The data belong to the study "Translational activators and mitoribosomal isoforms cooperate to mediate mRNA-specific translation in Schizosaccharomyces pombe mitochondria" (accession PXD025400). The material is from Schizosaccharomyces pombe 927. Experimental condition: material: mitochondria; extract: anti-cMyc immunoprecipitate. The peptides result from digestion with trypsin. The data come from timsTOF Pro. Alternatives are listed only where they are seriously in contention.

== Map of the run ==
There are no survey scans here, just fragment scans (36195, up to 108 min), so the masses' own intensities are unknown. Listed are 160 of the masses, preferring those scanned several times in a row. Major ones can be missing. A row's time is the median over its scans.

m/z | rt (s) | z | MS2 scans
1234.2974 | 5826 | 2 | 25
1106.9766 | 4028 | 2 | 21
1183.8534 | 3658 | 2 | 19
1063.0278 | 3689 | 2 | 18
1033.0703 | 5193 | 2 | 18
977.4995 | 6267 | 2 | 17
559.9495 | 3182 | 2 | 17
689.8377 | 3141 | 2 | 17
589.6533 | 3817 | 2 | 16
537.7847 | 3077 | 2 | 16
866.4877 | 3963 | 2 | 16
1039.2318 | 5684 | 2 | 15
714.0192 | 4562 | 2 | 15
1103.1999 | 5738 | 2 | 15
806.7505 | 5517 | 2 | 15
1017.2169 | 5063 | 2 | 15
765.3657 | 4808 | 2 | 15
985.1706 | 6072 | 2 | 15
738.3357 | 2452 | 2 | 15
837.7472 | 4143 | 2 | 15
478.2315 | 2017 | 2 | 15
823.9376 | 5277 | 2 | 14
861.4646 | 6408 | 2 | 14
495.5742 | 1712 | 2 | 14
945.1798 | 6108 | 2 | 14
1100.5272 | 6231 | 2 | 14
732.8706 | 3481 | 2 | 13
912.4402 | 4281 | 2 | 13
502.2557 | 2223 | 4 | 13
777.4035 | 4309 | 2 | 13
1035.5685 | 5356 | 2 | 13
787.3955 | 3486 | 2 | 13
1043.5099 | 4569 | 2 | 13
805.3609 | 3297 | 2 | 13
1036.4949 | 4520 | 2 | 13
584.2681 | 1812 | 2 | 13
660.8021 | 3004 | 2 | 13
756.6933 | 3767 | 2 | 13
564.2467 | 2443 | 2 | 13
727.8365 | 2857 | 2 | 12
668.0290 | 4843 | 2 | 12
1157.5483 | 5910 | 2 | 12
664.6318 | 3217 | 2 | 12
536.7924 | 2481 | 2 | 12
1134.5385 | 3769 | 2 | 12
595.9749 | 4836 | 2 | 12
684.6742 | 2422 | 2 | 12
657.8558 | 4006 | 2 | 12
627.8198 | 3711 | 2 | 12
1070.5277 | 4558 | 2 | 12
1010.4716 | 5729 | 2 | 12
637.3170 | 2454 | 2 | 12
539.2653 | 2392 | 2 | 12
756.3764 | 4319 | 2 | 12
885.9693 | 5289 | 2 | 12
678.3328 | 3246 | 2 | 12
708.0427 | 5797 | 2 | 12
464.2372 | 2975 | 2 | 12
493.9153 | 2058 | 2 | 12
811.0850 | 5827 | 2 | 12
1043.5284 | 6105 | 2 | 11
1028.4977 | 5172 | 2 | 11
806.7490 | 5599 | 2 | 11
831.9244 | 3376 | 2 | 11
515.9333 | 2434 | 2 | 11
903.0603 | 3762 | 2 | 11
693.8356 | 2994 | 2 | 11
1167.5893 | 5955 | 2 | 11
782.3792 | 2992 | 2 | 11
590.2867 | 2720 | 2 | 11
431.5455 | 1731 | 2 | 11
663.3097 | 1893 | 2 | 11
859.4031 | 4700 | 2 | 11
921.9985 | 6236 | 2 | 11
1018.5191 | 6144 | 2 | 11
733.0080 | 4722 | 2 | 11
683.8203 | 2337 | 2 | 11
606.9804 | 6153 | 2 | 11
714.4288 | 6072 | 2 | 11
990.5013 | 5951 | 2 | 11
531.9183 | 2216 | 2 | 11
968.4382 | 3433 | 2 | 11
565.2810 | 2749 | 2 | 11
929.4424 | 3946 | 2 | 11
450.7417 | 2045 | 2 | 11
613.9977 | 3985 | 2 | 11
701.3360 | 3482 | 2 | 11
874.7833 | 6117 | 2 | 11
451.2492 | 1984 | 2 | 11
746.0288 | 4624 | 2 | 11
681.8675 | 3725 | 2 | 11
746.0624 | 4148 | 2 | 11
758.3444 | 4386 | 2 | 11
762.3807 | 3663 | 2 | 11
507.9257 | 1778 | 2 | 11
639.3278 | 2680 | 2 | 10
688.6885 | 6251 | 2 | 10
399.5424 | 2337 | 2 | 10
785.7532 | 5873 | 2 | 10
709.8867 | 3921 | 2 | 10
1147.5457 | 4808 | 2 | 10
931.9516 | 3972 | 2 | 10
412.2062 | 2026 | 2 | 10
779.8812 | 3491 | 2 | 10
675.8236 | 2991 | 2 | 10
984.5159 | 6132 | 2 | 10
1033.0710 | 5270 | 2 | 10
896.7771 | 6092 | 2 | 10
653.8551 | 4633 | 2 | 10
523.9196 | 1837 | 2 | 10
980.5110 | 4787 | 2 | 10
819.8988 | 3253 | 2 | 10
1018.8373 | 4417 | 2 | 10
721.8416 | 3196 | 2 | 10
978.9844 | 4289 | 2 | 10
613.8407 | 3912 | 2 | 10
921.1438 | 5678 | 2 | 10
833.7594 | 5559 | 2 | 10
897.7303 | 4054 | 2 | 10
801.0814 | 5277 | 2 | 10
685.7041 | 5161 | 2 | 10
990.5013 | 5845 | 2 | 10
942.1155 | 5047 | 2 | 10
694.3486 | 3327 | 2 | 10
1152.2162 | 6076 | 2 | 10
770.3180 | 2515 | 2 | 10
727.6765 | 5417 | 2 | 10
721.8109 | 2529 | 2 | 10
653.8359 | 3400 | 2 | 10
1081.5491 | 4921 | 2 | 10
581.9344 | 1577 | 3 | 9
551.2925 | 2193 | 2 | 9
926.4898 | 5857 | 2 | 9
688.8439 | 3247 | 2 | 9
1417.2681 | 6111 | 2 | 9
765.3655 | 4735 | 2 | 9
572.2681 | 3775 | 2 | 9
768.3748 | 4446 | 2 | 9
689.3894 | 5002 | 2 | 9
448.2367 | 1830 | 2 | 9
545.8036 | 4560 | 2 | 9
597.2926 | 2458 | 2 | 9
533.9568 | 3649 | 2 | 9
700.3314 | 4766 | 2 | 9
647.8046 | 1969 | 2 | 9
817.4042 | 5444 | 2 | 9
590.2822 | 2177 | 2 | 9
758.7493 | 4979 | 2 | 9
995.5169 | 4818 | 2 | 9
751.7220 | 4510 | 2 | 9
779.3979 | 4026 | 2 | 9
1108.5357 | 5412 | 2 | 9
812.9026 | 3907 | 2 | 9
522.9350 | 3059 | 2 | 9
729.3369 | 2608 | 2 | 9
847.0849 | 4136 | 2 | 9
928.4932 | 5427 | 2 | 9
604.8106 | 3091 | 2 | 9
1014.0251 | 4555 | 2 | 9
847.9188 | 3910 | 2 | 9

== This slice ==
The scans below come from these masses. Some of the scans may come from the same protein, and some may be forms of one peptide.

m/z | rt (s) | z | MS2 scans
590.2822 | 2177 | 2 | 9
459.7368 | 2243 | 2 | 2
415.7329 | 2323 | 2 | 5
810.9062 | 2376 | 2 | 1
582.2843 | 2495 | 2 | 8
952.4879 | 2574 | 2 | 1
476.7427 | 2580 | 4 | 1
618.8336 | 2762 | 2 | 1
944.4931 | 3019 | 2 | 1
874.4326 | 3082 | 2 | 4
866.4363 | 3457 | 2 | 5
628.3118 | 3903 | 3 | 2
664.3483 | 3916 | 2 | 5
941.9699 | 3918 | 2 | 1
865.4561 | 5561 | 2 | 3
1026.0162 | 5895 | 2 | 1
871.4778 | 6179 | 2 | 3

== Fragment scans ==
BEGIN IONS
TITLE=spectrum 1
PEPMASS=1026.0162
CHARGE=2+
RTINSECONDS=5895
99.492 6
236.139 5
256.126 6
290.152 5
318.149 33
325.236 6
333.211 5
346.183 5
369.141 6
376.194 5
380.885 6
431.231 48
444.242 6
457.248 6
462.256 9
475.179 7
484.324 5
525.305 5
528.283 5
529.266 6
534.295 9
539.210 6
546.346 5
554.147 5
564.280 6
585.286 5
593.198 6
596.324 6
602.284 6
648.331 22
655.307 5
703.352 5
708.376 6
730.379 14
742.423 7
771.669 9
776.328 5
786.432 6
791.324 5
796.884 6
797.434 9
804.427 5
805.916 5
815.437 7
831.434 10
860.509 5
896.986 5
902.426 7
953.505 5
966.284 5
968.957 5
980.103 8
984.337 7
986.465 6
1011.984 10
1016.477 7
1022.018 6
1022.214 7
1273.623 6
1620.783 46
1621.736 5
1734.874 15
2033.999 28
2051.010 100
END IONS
Peaks accounted for: y3 = 333.211, y4 = 462.256, y5 = 648.331, y14 = 1620.783, b3 = 318.149, b4 = 431.231, b5 = 528.283, b7 = 730.379, b8 = 831.434, y4-18 = 444.242, y7-17 = 815.437, y10-17^2 = 602.284, a3 = 290.152, precursor = 2051.010
What it could be:
1. M(ox)GLLPTTTSDWLAWEVSK [fairly confident, 90%]
From: ER membrane protein complex subunit 4 (SPCC1281.03c, O94520)

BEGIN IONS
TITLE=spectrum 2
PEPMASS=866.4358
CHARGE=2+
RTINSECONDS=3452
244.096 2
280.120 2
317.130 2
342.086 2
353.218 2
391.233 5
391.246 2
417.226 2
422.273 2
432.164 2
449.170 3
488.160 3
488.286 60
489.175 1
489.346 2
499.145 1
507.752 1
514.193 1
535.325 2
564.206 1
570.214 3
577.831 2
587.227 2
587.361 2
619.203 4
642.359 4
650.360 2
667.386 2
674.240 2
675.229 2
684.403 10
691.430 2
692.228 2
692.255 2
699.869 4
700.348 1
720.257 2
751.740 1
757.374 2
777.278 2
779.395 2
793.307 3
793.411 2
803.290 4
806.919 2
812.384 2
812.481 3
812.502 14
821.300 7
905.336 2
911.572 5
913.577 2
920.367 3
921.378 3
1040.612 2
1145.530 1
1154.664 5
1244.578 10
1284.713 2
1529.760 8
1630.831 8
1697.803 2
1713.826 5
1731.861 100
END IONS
Peaks accounted for: y3 = 391.233, y4 = 488.286, y5 = 587.361, y6 = 684.403, y7 = 812.502, y8 = 911.572, y9 = 1040.612, y10 = 1154.664, y10^2 = 577.831, y11^2 = 642.359, y12^2 = 699.869, y13 = 1529.760, y14 = 1630.831, b4 = 449.170, b6 = 692.255, b7 = 821.300, b8 = 920.367, b10 = 1145.530, b11 = 1244.578, y6-17 = 667.386, b6-18 = 674.240, b6-17 = 675.229, b7-18 = 803.290, a7 = 793.307, precursor = 1731.861, internal-KPVP = 422.273, internal-DENE = 488.160, b8 isotope = 921.378
What it could be:
1. TTMDENEVKPVPPFK [confident, 99%]
From: Probable succinate dehydrogenase [ubiquinone] flavoprotein subunit, mitochondrial (sdh1, Q9UTJ7)

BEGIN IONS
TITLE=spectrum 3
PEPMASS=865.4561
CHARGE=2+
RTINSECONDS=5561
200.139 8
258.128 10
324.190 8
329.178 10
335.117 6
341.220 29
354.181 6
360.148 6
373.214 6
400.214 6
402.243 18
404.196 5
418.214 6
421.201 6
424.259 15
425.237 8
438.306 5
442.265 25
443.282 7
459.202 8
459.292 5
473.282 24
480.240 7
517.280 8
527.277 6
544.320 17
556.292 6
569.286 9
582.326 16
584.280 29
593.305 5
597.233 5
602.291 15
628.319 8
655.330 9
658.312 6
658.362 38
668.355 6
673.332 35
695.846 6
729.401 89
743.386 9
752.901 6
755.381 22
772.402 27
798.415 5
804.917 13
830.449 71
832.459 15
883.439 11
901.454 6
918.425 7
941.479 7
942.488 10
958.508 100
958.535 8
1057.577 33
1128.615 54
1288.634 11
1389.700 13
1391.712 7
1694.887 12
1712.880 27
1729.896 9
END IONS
Peaks accounted for: y3 = 402.243, y4 = 473.282, y5 = 544.320, y6 = 658.362, y7 = 729.401, y8 = 830.449, y9 = 958.508, y10 = 1057.577, y11 = 1128.615, y12 = 1288.634, y13 = 1389.700, b3 = 341.220, b4 = 442.265, b5 = 602.291, b6 = 673.332, b7 = 772.402, y9-17 = 941.479, y11-17^2 = 556.292, y14-17^2 = 743.386, b3-17 = 324.190, b4-18 = 424.259, b4-17 = 425.237, b5-18 = 584.280, b6-18 = 655.330, b7-17 = 755.381, b8-17 = 883.439, a2 = 200.139, precursor = 1729.896, internal-C(cam)AVQ = 459.202
What it could be:
1. NLLTC(cam)AVQTANAALNR [confident, 99%]
From: Probable succinate dehydrogenase [ubiquinone] flavoprotein subunit, mitochondrial (sdh1, Q9UTJ7)

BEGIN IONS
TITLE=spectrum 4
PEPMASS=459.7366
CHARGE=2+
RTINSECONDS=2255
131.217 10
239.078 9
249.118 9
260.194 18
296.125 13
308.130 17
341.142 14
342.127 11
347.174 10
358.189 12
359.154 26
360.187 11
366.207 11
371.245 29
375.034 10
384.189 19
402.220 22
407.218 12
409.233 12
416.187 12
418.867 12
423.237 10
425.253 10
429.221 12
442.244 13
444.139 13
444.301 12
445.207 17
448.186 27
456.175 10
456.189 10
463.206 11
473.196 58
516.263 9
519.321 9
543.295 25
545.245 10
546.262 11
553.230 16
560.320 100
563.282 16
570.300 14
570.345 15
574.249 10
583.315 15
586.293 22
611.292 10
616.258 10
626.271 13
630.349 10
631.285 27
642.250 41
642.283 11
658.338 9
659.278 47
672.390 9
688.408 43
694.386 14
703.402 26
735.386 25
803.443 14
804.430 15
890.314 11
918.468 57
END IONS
Peaks accounted for: y2 = 260.194, y4 = 560.320, y5 = 688.408, y6 = 803.443, y6^2 = 402.220, b3 = 359.154, b4 = 473.196, b5 = 659.278, y4-17 = 543.295, b3-18 = 341.142, b3-17 = 342.127, b4-17 = 456.175, b5-17 = 642.250, precursor = 918.468, internal-KNW = 429.221
What it could be:
1. DDKNWIK [confident, 99%]
From: Probable succinate dehydrogenase [ubiquinone] flavoprotein subunit, mitochondrial (sdh1, Q9UTJ7)

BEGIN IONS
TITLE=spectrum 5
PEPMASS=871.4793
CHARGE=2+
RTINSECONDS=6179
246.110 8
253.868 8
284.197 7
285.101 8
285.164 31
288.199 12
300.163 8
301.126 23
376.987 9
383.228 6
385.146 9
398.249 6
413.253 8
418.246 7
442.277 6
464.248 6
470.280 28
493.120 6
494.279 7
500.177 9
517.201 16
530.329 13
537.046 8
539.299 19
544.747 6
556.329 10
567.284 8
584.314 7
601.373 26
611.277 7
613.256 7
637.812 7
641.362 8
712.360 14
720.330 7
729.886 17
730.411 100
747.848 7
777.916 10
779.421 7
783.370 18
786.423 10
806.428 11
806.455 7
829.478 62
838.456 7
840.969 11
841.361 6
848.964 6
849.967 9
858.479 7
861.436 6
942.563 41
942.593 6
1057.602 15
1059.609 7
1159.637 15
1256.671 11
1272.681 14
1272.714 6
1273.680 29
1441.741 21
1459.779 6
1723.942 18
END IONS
Peaks accounted for: y2 = 288.199, y4 = 530.329, y5 = 601.373, y6 = 730.411, y7 = 829.478, y8 = 942.563, y9 = 1057.602, y11 = 1272.681, y12^2 = 729.886, y13^2 = 786.423, b3 = 284.197, b4 = 470.280, b5 = 584.314, y12-17 = 1441.741, y13-17^2 = 777.916, b5-17 = 567.284, b7-17 = 783.370, internal-LIW = 413.253, internal-WNTD = 517.201
What it could be:
1. GLIWNTDLVEALELR [confident, 99%]
From: Probable succinate dehydrogenase [ubiquinone] flavoprotein subunit, mitochondrial (sdh1, Q9UTJ7)

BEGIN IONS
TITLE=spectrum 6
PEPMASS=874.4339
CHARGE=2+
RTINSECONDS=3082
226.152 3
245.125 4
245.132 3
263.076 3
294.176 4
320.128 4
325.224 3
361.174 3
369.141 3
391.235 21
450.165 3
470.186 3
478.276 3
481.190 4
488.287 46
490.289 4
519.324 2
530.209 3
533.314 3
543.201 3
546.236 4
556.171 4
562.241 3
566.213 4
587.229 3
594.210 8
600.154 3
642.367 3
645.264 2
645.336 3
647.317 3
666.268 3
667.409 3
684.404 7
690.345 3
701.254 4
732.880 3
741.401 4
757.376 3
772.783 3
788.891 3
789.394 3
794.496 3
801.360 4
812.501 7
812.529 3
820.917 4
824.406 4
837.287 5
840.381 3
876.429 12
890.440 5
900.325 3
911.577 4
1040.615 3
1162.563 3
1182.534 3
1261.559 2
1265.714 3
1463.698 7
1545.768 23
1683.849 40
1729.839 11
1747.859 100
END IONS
Against scan 2, the neutral mass is about 16.00 Da heavier. The peaks in common include scan 2's y3, y4, y6, y7, y8 and y9. Moved by the same mass: that scan's b7 to 837.287, y13 to 1545.768.
Peaks accounted for: y2 = 294.176, y3 = 391.235, y4 = 488.287, y6 = 684.404, y7 = 812.501, y8 = 911.577, y9 = 1040.615, y13 = 1545.768, b5 = 594.210, b7 = 837.287, y11-18 = 1265.714, b5-64 = 530.209, a5 = 566.213, precursor = 1747.859, internal-VKP = 325.224
What it could be:
1. TTM(ox)DENEVKPVPPFK [confident, 99%]
From: Probable succinate dehydrogenase [ubiquinone] flavoprotein subunit, mitochondrial (sdh1, Q9UTJ7)

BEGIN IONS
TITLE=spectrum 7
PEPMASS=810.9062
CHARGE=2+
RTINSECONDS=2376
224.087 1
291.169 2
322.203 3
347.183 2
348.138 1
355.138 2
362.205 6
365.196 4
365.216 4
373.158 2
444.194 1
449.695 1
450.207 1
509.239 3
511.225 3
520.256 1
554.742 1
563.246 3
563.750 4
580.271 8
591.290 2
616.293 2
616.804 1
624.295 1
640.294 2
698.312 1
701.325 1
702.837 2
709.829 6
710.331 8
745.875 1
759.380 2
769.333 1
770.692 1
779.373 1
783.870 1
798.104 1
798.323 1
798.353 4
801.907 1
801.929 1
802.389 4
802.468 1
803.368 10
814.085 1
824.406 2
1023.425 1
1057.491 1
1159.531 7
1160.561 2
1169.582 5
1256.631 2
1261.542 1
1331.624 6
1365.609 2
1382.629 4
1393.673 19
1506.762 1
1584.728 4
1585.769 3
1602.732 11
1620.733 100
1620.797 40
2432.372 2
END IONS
Peaks accounted for: y3 = 365.216, y12 = 1169.582, y13 = 1256.631, y14 = 1393.673, y15 = 1506.762, b3 = 365.196, b5 = 509.239, b7 = 710.331, b3-18 = 347.183, b12-18^2 = 563.246, b12-17^2 = 563.750, precursor-18^2 = 801.907, precursor-17^2 = 802.389, precursor = 1620.797
What it could be:
1. NIHSGNSASSTSIFAK [fairly confident, 90%]
From: ER membrane protein complex subunit 4 (SPCC1281.03c, O94520)

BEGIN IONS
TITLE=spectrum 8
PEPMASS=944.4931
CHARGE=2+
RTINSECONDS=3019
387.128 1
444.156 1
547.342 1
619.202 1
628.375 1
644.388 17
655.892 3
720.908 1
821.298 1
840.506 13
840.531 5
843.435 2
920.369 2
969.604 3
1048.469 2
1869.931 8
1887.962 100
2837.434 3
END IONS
Compared with scan 2, the neutral mass is about 156.11 Da heavier. The peaks in common include that scan's b7 and b8. Shifted by that mass, divided by the ion's charge: that scan's y3 to 547.342 (y4 here), y4 to 644.388 (y5 here), y6 to 840.506 (y7 here), y10^2 to 655.892 (y11^2 here).
Peaks accounted for: y4 = 547.342, y5 = 644.388, y7 = 840.506, y11^2 = 655.892, y14^2 = 843.435, b7 = 821.298, b8 = 920.369, b9 = 1048.469, precursor = 1887.962
What it could be:
1. TTMDENEVKPVPPFKR [fairly confident, 90%]
From: Probable succinate dehydrogenase [ubiquinone] flavoprotein subunit, mitochondrial (sdh1, Q9UTJ7)

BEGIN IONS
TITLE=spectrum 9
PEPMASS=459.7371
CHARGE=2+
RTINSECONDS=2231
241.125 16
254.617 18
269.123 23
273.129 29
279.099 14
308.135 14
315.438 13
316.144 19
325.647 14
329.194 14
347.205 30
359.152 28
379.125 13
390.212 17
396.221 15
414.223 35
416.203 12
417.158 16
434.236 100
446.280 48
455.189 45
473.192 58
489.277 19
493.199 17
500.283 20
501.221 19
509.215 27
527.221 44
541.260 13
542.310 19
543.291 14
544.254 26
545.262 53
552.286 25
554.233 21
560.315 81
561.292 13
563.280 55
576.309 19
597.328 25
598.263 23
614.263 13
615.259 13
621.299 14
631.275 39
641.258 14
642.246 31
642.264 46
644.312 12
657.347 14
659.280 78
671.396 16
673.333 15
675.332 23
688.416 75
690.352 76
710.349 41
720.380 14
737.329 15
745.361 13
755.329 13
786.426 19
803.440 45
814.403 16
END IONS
The same precursor as scan 4 and at about the same time. The peaks in common include scan 4's b3, b4, b5, y4, y5 and y6.
Peaks accounted for: y3 = 446.280, y4 = 560.315, y5 = 688.416, y6 = 803.440, b3 = 359.152, b4 = 473.192, b5 = 659.280, y4-18 = 542.310, y4-17 = 543.291, y5-17 = 671.396, y6-17 = 786.426, b4-18 = 455.189, b5-18 = 641.258, b5-17 = 642.246, b6-17 = 755.329, internal-DKNW = 544.254
What it could be:
1. DDKNWIK [confident, 99%]
From: Probable succinate dehydrogenase [ubiquinone] flavoprotein subunit, mitochondrial (sdh1, Q9UTJ7)

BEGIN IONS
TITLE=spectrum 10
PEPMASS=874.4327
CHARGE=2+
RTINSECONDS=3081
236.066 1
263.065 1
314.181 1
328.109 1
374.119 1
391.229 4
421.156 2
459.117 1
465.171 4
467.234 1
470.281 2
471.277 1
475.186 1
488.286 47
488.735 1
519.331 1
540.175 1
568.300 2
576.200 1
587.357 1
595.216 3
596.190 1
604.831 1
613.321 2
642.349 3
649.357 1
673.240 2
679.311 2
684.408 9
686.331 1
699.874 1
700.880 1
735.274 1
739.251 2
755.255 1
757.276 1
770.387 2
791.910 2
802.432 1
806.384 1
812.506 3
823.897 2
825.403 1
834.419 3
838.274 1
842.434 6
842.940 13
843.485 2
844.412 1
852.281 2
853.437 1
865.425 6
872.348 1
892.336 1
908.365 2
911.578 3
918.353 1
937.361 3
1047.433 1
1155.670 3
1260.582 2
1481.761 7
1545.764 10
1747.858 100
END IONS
The same precursor as scan 6 and at about the same time. The peaks in common include that scan's y3, y4, y6, y7, y8 and y13.
Peaks accounted for: y3 = 391.229, y4 = 488.286, y5 = 587.357, y6 = 684.408, y7 = 812.506, y8 = 911.578, y11^2 = 642.349, y12^2 = 699.874, y13 = 1545.764, y14^2 = 823.897, b4 = 465.171, b11 = 1260.582, b12^2 = 679.311, y13-64 = 1481.761, y14-64^2 = 791.910, b5-18 = 576.200, b8-18 = 918.353, b9-17 = 1047.433, precursor-64^2 = 842.434, precursor-18^2 = 865.425, precursor = 1747.858
What it could be:
1. TTM(ox)DENEVKPVPPFK [confident, 99%]
From: Probable succinate dehydrogenase [ubiquinone] flavoprotein subunit, mitochondrial (sdh1, Q9UTJ7)

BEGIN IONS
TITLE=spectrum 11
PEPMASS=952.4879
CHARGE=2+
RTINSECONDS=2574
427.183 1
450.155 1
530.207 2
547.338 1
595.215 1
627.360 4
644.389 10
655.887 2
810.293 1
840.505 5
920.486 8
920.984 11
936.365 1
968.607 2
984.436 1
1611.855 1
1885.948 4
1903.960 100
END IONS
Compared with scan 8, the neutral mass is about 15.99 Da heavier. Recurring here: scan 8's y4, y5, y7 and y11^2. Moved by the same mass: that scan's b8 to 936.365.
Peaks accounted for: y4 = 547.338, y5 = 644.389, y7 = 840.505, y8 = 968.607, y11^2 = 655.887, b8 = 936.365, y5-17 = 627.360, b5-64 = 530.207, precursor-64^2 = 920.486, precursor = 1903.960, precursor-64^2 isotope = 920.984
What it could be:
1. TTM(ox)DENEVKPVPPFKR [fairly confident, 90%]
From: Probable succinate dehydrogenase [ubiquinone] flavoprotein subunit, mitochondrial (sdh1, Q9UTJ7)

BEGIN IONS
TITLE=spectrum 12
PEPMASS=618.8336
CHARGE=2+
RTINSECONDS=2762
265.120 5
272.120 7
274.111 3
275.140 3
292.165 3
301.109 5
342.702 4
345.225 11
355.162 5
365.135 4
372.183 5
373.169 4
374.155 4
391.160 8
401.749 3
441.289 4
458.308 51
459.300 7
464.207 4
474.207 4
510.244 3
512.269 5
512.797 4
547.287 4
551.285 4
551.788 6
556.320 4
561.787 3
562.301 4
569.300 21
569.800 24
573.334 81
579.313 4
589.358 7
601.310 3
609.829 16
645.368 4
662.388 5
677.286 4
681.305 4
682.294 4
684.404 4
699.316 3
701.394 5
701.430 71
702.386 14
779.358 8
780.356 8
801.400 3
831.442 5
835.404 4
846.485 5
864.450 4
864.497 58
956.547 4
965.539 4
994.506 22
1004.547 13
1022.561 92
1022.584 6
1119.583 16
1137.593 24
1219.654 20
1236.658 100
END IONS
Peaks accounted for: y3 = 345.225, y4 = 458.308, y5 = 573.334, y6 = 701.430, y7 = 864.497, y8 = 965.539, y9 = 1022.561, y10 = 1137.593, y10^2 = 569.300, b3 = 272.120, b4 = 373.169, b7 = 779.358, y4-17 = 441.289, y6-17 = 684.404, y6-17^2 = 342.702, y7-18 = 846.485, y9-18 = 1004.547, y10-18 = 1119.583, b4-18 = 355.162, precursor-18^2 = 609.829, precursor = 1236.658, internal-TY = 265.120, internal-YK = 292.165, y10^2 isotope = 569.800
What it could be:
1. VDGTYKDIGIR [confident, 99%]
From: Probable succinate dehydrogenase [ubiquinone] flavoprotein subunit, mitochondrial (sdh1, Q9UTJ7)

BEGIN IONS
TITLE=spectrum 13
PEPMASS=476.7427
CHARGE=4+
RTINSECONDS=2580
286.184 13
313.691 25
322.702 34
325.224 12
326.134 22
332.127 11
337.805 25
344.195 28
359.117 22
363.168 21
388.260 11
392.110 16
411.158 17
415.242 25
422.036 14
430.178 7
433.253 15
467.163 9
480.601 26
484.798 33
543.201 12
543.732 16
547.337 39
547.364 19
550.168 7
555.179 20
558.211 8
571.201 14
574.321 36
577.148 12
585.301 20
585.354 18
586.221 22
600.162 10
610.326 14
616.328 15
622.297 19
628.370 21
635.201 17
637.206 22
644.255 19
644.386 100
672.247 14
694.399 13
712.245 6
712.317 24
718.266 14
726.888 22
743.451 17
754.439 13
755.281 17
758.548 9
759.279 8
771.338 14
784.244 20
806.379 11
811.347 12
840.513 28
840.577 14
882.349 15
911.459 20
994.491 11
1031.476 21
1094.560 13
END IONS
Same neutral mass as scan 11, in a different charge state and at about the same time. Shared peaks include scan 11's y4, y5 and y7.
Peaks accounted for: y4 = 547.337, y5 = 644.386, y5^2 = 322.702, y6 = 743.451, y7 = 840.513, y8^2 = 484.798, y12^3 = 480.601, y2-17 = 286.184, y3-17 = 433.253, b3-18 = 332.127, internal-VKP = 325.224, internal-DEN = 359.117, internal-M(ox)DE = 392.110
What it could be:
1. TTM(ox)DENEVKPVPPFKR [fairly confident, 90%]
From: Probable succinate dehydrogenase [ubiquinone] flavoprotein subunit, mitochondrial (sdh1, Q9UTJ7)

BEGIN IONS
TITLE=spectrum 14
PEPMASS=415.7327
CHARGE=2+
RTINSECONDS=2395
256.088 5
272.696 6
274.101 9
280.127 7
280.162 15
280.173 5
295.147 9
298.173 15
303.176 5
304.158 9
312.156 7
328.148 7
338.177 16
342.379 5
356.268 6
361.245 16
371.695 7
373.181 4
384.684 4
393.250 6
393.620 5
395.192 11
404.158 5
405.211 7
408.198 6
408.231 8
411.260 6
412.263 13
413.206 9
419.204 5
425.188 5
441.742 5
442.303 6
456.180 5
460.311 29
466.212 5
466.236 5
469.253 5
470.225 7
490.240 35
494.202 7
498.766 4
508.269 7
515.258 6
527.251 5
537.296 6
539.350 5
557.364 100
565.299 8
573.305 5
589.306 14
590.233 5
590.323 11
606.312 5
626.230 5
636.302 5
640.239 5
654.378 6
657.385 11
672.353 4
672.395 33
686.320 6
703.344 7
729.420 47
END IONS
Peaks accounted for: y3 = 361.245, y4 = 460.311, y5 = 557.364, y6 = 672.395, y7 = 729.420, b3 = 274.101, b5 = 470.225, y4-18 = 442.303, y5-18 = 539.350, y6-18 = 654.378, b3-18 = 256.088, internal-DPV = 312.156, internal-PVTL = 411.260, internal-DPVT = 413.206
What it could be:
1. TGDPVTLK [confident, 99%]
From: Probable succinate dehydrogenase [ubiquinone] flavoprotein subunit, mitochondrial (sdh1, Q9UTJ7)

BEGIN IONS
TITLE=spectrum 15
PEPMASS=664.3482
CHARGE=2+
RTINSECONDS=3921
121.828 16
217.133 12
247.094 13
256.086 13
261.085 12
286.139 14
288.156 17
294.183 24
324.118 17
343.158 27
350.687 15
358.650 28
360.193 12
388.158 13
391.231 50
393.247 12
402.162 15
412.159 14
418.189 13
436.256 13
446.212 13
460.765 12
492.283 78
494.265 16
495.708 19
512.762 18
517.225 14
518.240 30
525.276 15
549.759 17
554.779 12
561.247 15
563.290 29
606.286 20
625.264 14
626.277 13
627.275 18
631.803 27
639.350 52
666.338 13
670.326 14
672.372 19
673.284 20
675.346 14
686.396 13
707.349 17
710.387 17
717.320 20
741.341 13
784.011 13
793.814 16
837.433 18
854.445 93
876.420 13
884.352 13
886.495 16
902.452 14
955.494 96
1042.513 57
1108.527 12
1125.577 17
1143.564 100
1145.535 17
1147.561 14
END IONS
Peaks accounted for: y2 = 294.183, y3 = 391.231, y4 = 492.283, y5 = 639.350, y6 = 710.387, y8 = 854.445, y9 = 955.494, y10 = 1042.513, y11 = 1143.564, y10-18^2 = 512.762, y11-18 = 1125.577, y11-18^2 = 563.290
What it could be:
1. AITSTGSAFTPFK [confident, 99%]
From: ER membrane protein complex subunit 4 (SPCC1281.03c, O94520)

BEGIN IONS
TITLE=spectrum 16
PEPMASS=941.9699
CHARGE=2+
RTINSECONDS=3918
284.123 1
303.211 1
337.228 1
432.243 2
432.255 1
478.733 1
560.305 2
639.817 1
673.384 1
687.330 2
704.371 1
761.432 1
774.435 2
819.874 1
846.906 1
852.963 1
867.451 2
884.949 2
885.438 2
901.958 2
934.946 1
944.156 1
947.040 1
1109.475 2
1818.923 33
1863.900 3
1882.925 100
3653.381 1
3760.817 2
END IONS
Peaks accounted for: y4 = 432.243, y5 = 560.305, y6 = 673.384, y7 = 774.435, b6 = 704.371, b9 = 1109.475, b3-18 = 284.123, precursor = 1882.925
What it could be:
1. DVSVFRM(ox)EETLQEGVK [fairly confident, 90%]
From: Probable succinate dehydrogenase [ubiquinone] flavoprotein subunit, mitochondrial (sdh1, Q9UTJ7)

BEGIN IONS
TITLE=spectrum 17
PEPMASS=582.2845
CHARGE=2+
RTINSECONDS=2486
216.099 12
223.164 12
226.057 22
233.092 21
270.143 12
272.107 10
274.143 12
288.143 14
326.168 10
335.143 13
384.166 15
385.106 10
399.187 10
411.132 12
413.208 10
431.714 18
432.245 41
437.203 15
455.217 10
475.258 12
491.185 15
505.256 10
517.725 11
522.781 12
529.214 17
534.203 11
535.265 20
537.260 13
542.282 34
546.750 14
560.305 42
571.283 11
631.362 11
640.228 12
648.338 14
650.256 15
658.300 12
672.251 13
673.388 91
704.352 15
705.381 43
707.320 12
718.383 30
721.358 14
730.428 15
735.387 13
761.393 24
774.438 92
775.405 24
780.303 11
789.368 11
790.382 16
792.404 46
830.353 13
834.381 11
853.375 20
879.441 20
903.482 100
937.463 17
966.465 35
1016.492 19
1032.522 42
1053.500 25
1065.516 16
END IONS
Relative to scan 16, this peptide measures about 719.37 Da lighter. The peaks in common include that scan's y4, y5, y6 and y7.
Peaks accounted for: y4 = 432.245, y5 = 560.305, y6 = 673.388, y7 = 774.438, y8 = 903.482, y9 = 1032.522, b4 = 491.185, a2 = 233.092
What it could be:
1. MEETLQEGVK [confident, 99%]
From: Probable succinate dehydrogenase [ubiquinone] flavoprotein subunit, mitochondrial (sdh1, Q9UTJ7)

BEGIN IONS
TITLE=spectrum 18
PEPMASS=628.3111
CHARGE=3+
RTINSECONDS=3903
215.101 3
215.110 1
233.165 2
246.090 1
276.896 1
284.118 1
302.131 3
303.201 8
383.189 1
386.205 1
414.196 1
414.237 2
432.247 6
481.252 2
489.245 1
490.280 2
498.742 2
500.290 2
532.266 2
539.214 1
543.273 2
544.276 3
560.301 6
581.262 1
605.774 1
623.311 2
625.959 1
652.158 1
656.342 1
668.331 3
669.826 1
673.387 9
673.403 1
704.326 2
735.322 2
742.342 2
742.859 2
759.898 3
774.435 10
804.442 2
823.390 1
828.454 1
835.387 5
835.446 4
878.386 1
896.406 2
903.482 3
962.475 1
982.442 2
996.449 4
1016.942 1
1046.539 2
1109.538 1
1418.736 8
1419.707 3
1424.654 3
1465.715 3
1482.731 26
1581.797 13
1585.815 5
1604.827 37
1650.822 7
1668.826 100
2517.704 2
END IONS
The same neutral mass as scan 16, at another charge and at about the same time. Recurring here: that scan's y4, y5, y6 and y7.
Peaks accounted for: y3 = 303.201, y4 = 432.247, y5 = 560.301, y6 = 673.387, y7 = 774.435, y8 = 903.482, y11^2 = 668.331, y12 = 1482.731, y13 = 1581.797, y14 = 1668.826, b2 = 215.101, b3 = 302.131, b10^2 = 605.774, y4-18 = 414.237, y5-17 = 543.273, y12-64 = 1418.736, y12-17 = 1465.715, y14-64 = 1604.827, y14-18 = 1650.822, b4-18 = 383.189, internal-QEGV = 414.196, internal-SVFR = 490.280
What it could be:
1. DVSVFRM(ox)EETLQEGVK [confident, 99%]
From: Probable succinate dehydrogenase [ubiquinone] flavoprotein subunit, mitochondrial (sdh1, Q9UTJ7)

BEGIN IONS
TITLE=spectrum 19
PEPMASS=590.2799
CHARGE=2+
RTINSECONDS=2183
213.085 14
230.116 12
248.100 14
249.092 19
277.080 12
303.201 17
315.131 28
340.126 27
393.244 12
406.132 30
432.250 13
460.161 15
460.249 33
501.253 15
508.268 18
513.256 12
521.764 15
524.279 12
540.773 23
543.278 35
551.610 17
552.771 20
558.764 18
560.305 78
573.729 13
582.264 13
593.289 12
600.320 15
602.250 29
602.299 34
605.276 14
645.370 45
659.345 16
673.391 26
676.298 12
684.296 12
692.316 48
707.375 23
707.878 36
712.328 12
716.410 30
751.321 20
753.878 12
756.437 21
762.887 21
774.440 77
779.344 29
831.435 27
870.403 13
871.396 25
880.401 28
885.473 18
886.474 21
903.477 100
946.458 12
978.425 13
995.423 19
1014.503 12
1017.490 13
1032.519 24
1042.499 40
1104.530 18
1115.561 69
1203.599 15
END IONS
Against scan 17, the neutral mass is about 15.99 Da heavier. Recurring here: that scan's y4, y5, y6, y7, y8 and y9.
Peaks accounted for: y3 = 303.201, y4 = 432.250, y5 = 560.305, y6 = 673.391, y7 = 774.440, y8 = 903.477, y9 = 1032.519, b3 = 406.132, y5-17 = 543.278, y7-18 = 756.437, y8-18 = 885.473, y9-18 = 1014.503, b5-18 = 602.250, a2 = 249.092, internal-QEG = 315.131, y8-18 isotope = 886.474
What it could be:
1. M(ox)EETLQEGVK [confident, 99%]
From: Probable succinate dehydrogenase [ubiquinone] flavoprotein subunit, mitochondrial (sdh1, Q9UTJ7)

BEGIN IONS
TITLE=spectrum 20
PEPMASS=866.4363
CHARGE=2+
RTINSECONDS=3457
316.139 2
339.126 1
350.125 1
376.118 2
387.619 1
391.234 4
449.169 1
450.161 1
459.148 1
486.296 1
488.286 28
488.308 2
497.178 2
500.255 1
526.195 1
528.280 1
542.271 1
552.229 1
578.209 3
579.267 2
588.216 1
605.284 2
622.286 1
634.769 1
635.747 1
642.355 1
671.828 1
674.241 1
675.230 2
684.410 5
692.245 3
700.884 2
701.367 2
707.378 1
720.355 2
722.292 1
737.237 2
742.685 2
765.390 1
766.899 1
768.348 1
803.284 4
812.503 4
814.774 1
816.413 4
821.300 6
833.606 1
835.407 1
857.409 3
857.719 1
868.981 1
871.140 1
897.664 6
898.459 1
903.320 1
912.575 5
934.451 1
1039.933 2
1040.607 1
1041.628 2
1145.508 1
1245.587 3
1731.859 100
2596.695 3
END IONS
Same precursor as scan 2 and at about the same time. Recurring here: that scan's b7, b10, y3, y4, y6, y7, y9 and y11^2.
Peaks accounted for: y3 = 391.234, y4 = 488.286, y6 = 684.410, y7 = 812.503, y9 = 1040.607, y11^2 = 642.355, y13^2 = 765.390, b4 = 449.169, b5 = 578.209, b6 = 692.245, b7 = 821.300, b10 = 1145.508, b3-18 = 316.139, b6-18 = 674.241, b6-17 = 675.230, b7-18 = 803.284, precursor = 1731.859, internal-MDE = 376.118
What it could be:
1. TTMDENEVKPVPPFK [confident, 99%]
From: Probable succinate dehydrogenase [ubiquinone] flavoprotein subunit, mitochondrial (sdh1, Q9UTJ7)

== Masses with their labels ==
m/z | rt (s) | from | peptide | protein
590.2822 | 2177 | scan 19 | M(ox)EETLQEGVK | sdh1
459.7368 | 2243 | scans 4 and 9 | DDKNWIK | sdh1
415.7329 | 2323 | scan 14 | TGDPVTLK | sdh1
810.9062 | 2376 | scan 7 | NIHSGNSASSTSIFAK | SPCC1281.03c
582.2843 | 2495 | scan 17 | MEETLQEGVK | sdh1
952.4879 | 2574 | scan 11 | TTM(ox)DENEVKPVPPFKR | sdh1
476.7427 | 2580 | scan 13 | TTM(ox)DENEVKPVPPFKR | sdh1
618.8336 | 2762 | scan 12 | VDGTYKDIGIR | sdh1
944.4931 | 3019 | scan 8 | TTMDENEVKPVPPFKR | sdh1
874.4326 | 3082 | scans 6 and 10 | TTM(ox)DENEVKPVPPFK | sdh1
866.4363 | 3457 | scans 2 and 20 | TTMDENEVKPVPPFK | sdh1
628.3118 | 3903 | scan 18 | DVSVFRM(ox)EETLQEGVK | sdh1
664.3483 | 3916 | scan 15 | AITSTGSAFTPFK | SPCC1281.03c
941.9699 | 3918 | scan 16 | DVSVFRM(ox)EETLQEGVK | sdh1
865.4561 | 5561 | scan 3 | NLLTC(cam)AVQTANAALNR | sdh1
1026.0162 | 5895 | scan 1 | M(ox)GLLPTTTSDWLAWEVSK | SPCC1281.03c
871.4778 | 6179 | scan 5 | GLIWNTDLVEALELR | sdh1

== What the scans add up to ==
- Scans 1, 7 and 15: 3 peptides of ER membrane protein complex subunit 4 (SPCC1281.03c, O94520). These scans cover residues 46-61, 118-130 and 162-179 of its 193 residues.
- Scans 2, 3, 4, 5, 6, 8, 9, 10, 11, 12, 13, 14, 16, 17, 18, 19 and 20: 9 peptides of Probable succinate dehydrogenase [ubiquinone] flavoprotein subunit, mitochondrial (sdh1, Q9UTJ7). These scans cover residues 516-531, 536-546, 549-579, 595-601, 610-617 and 624-639 of its 641 residues.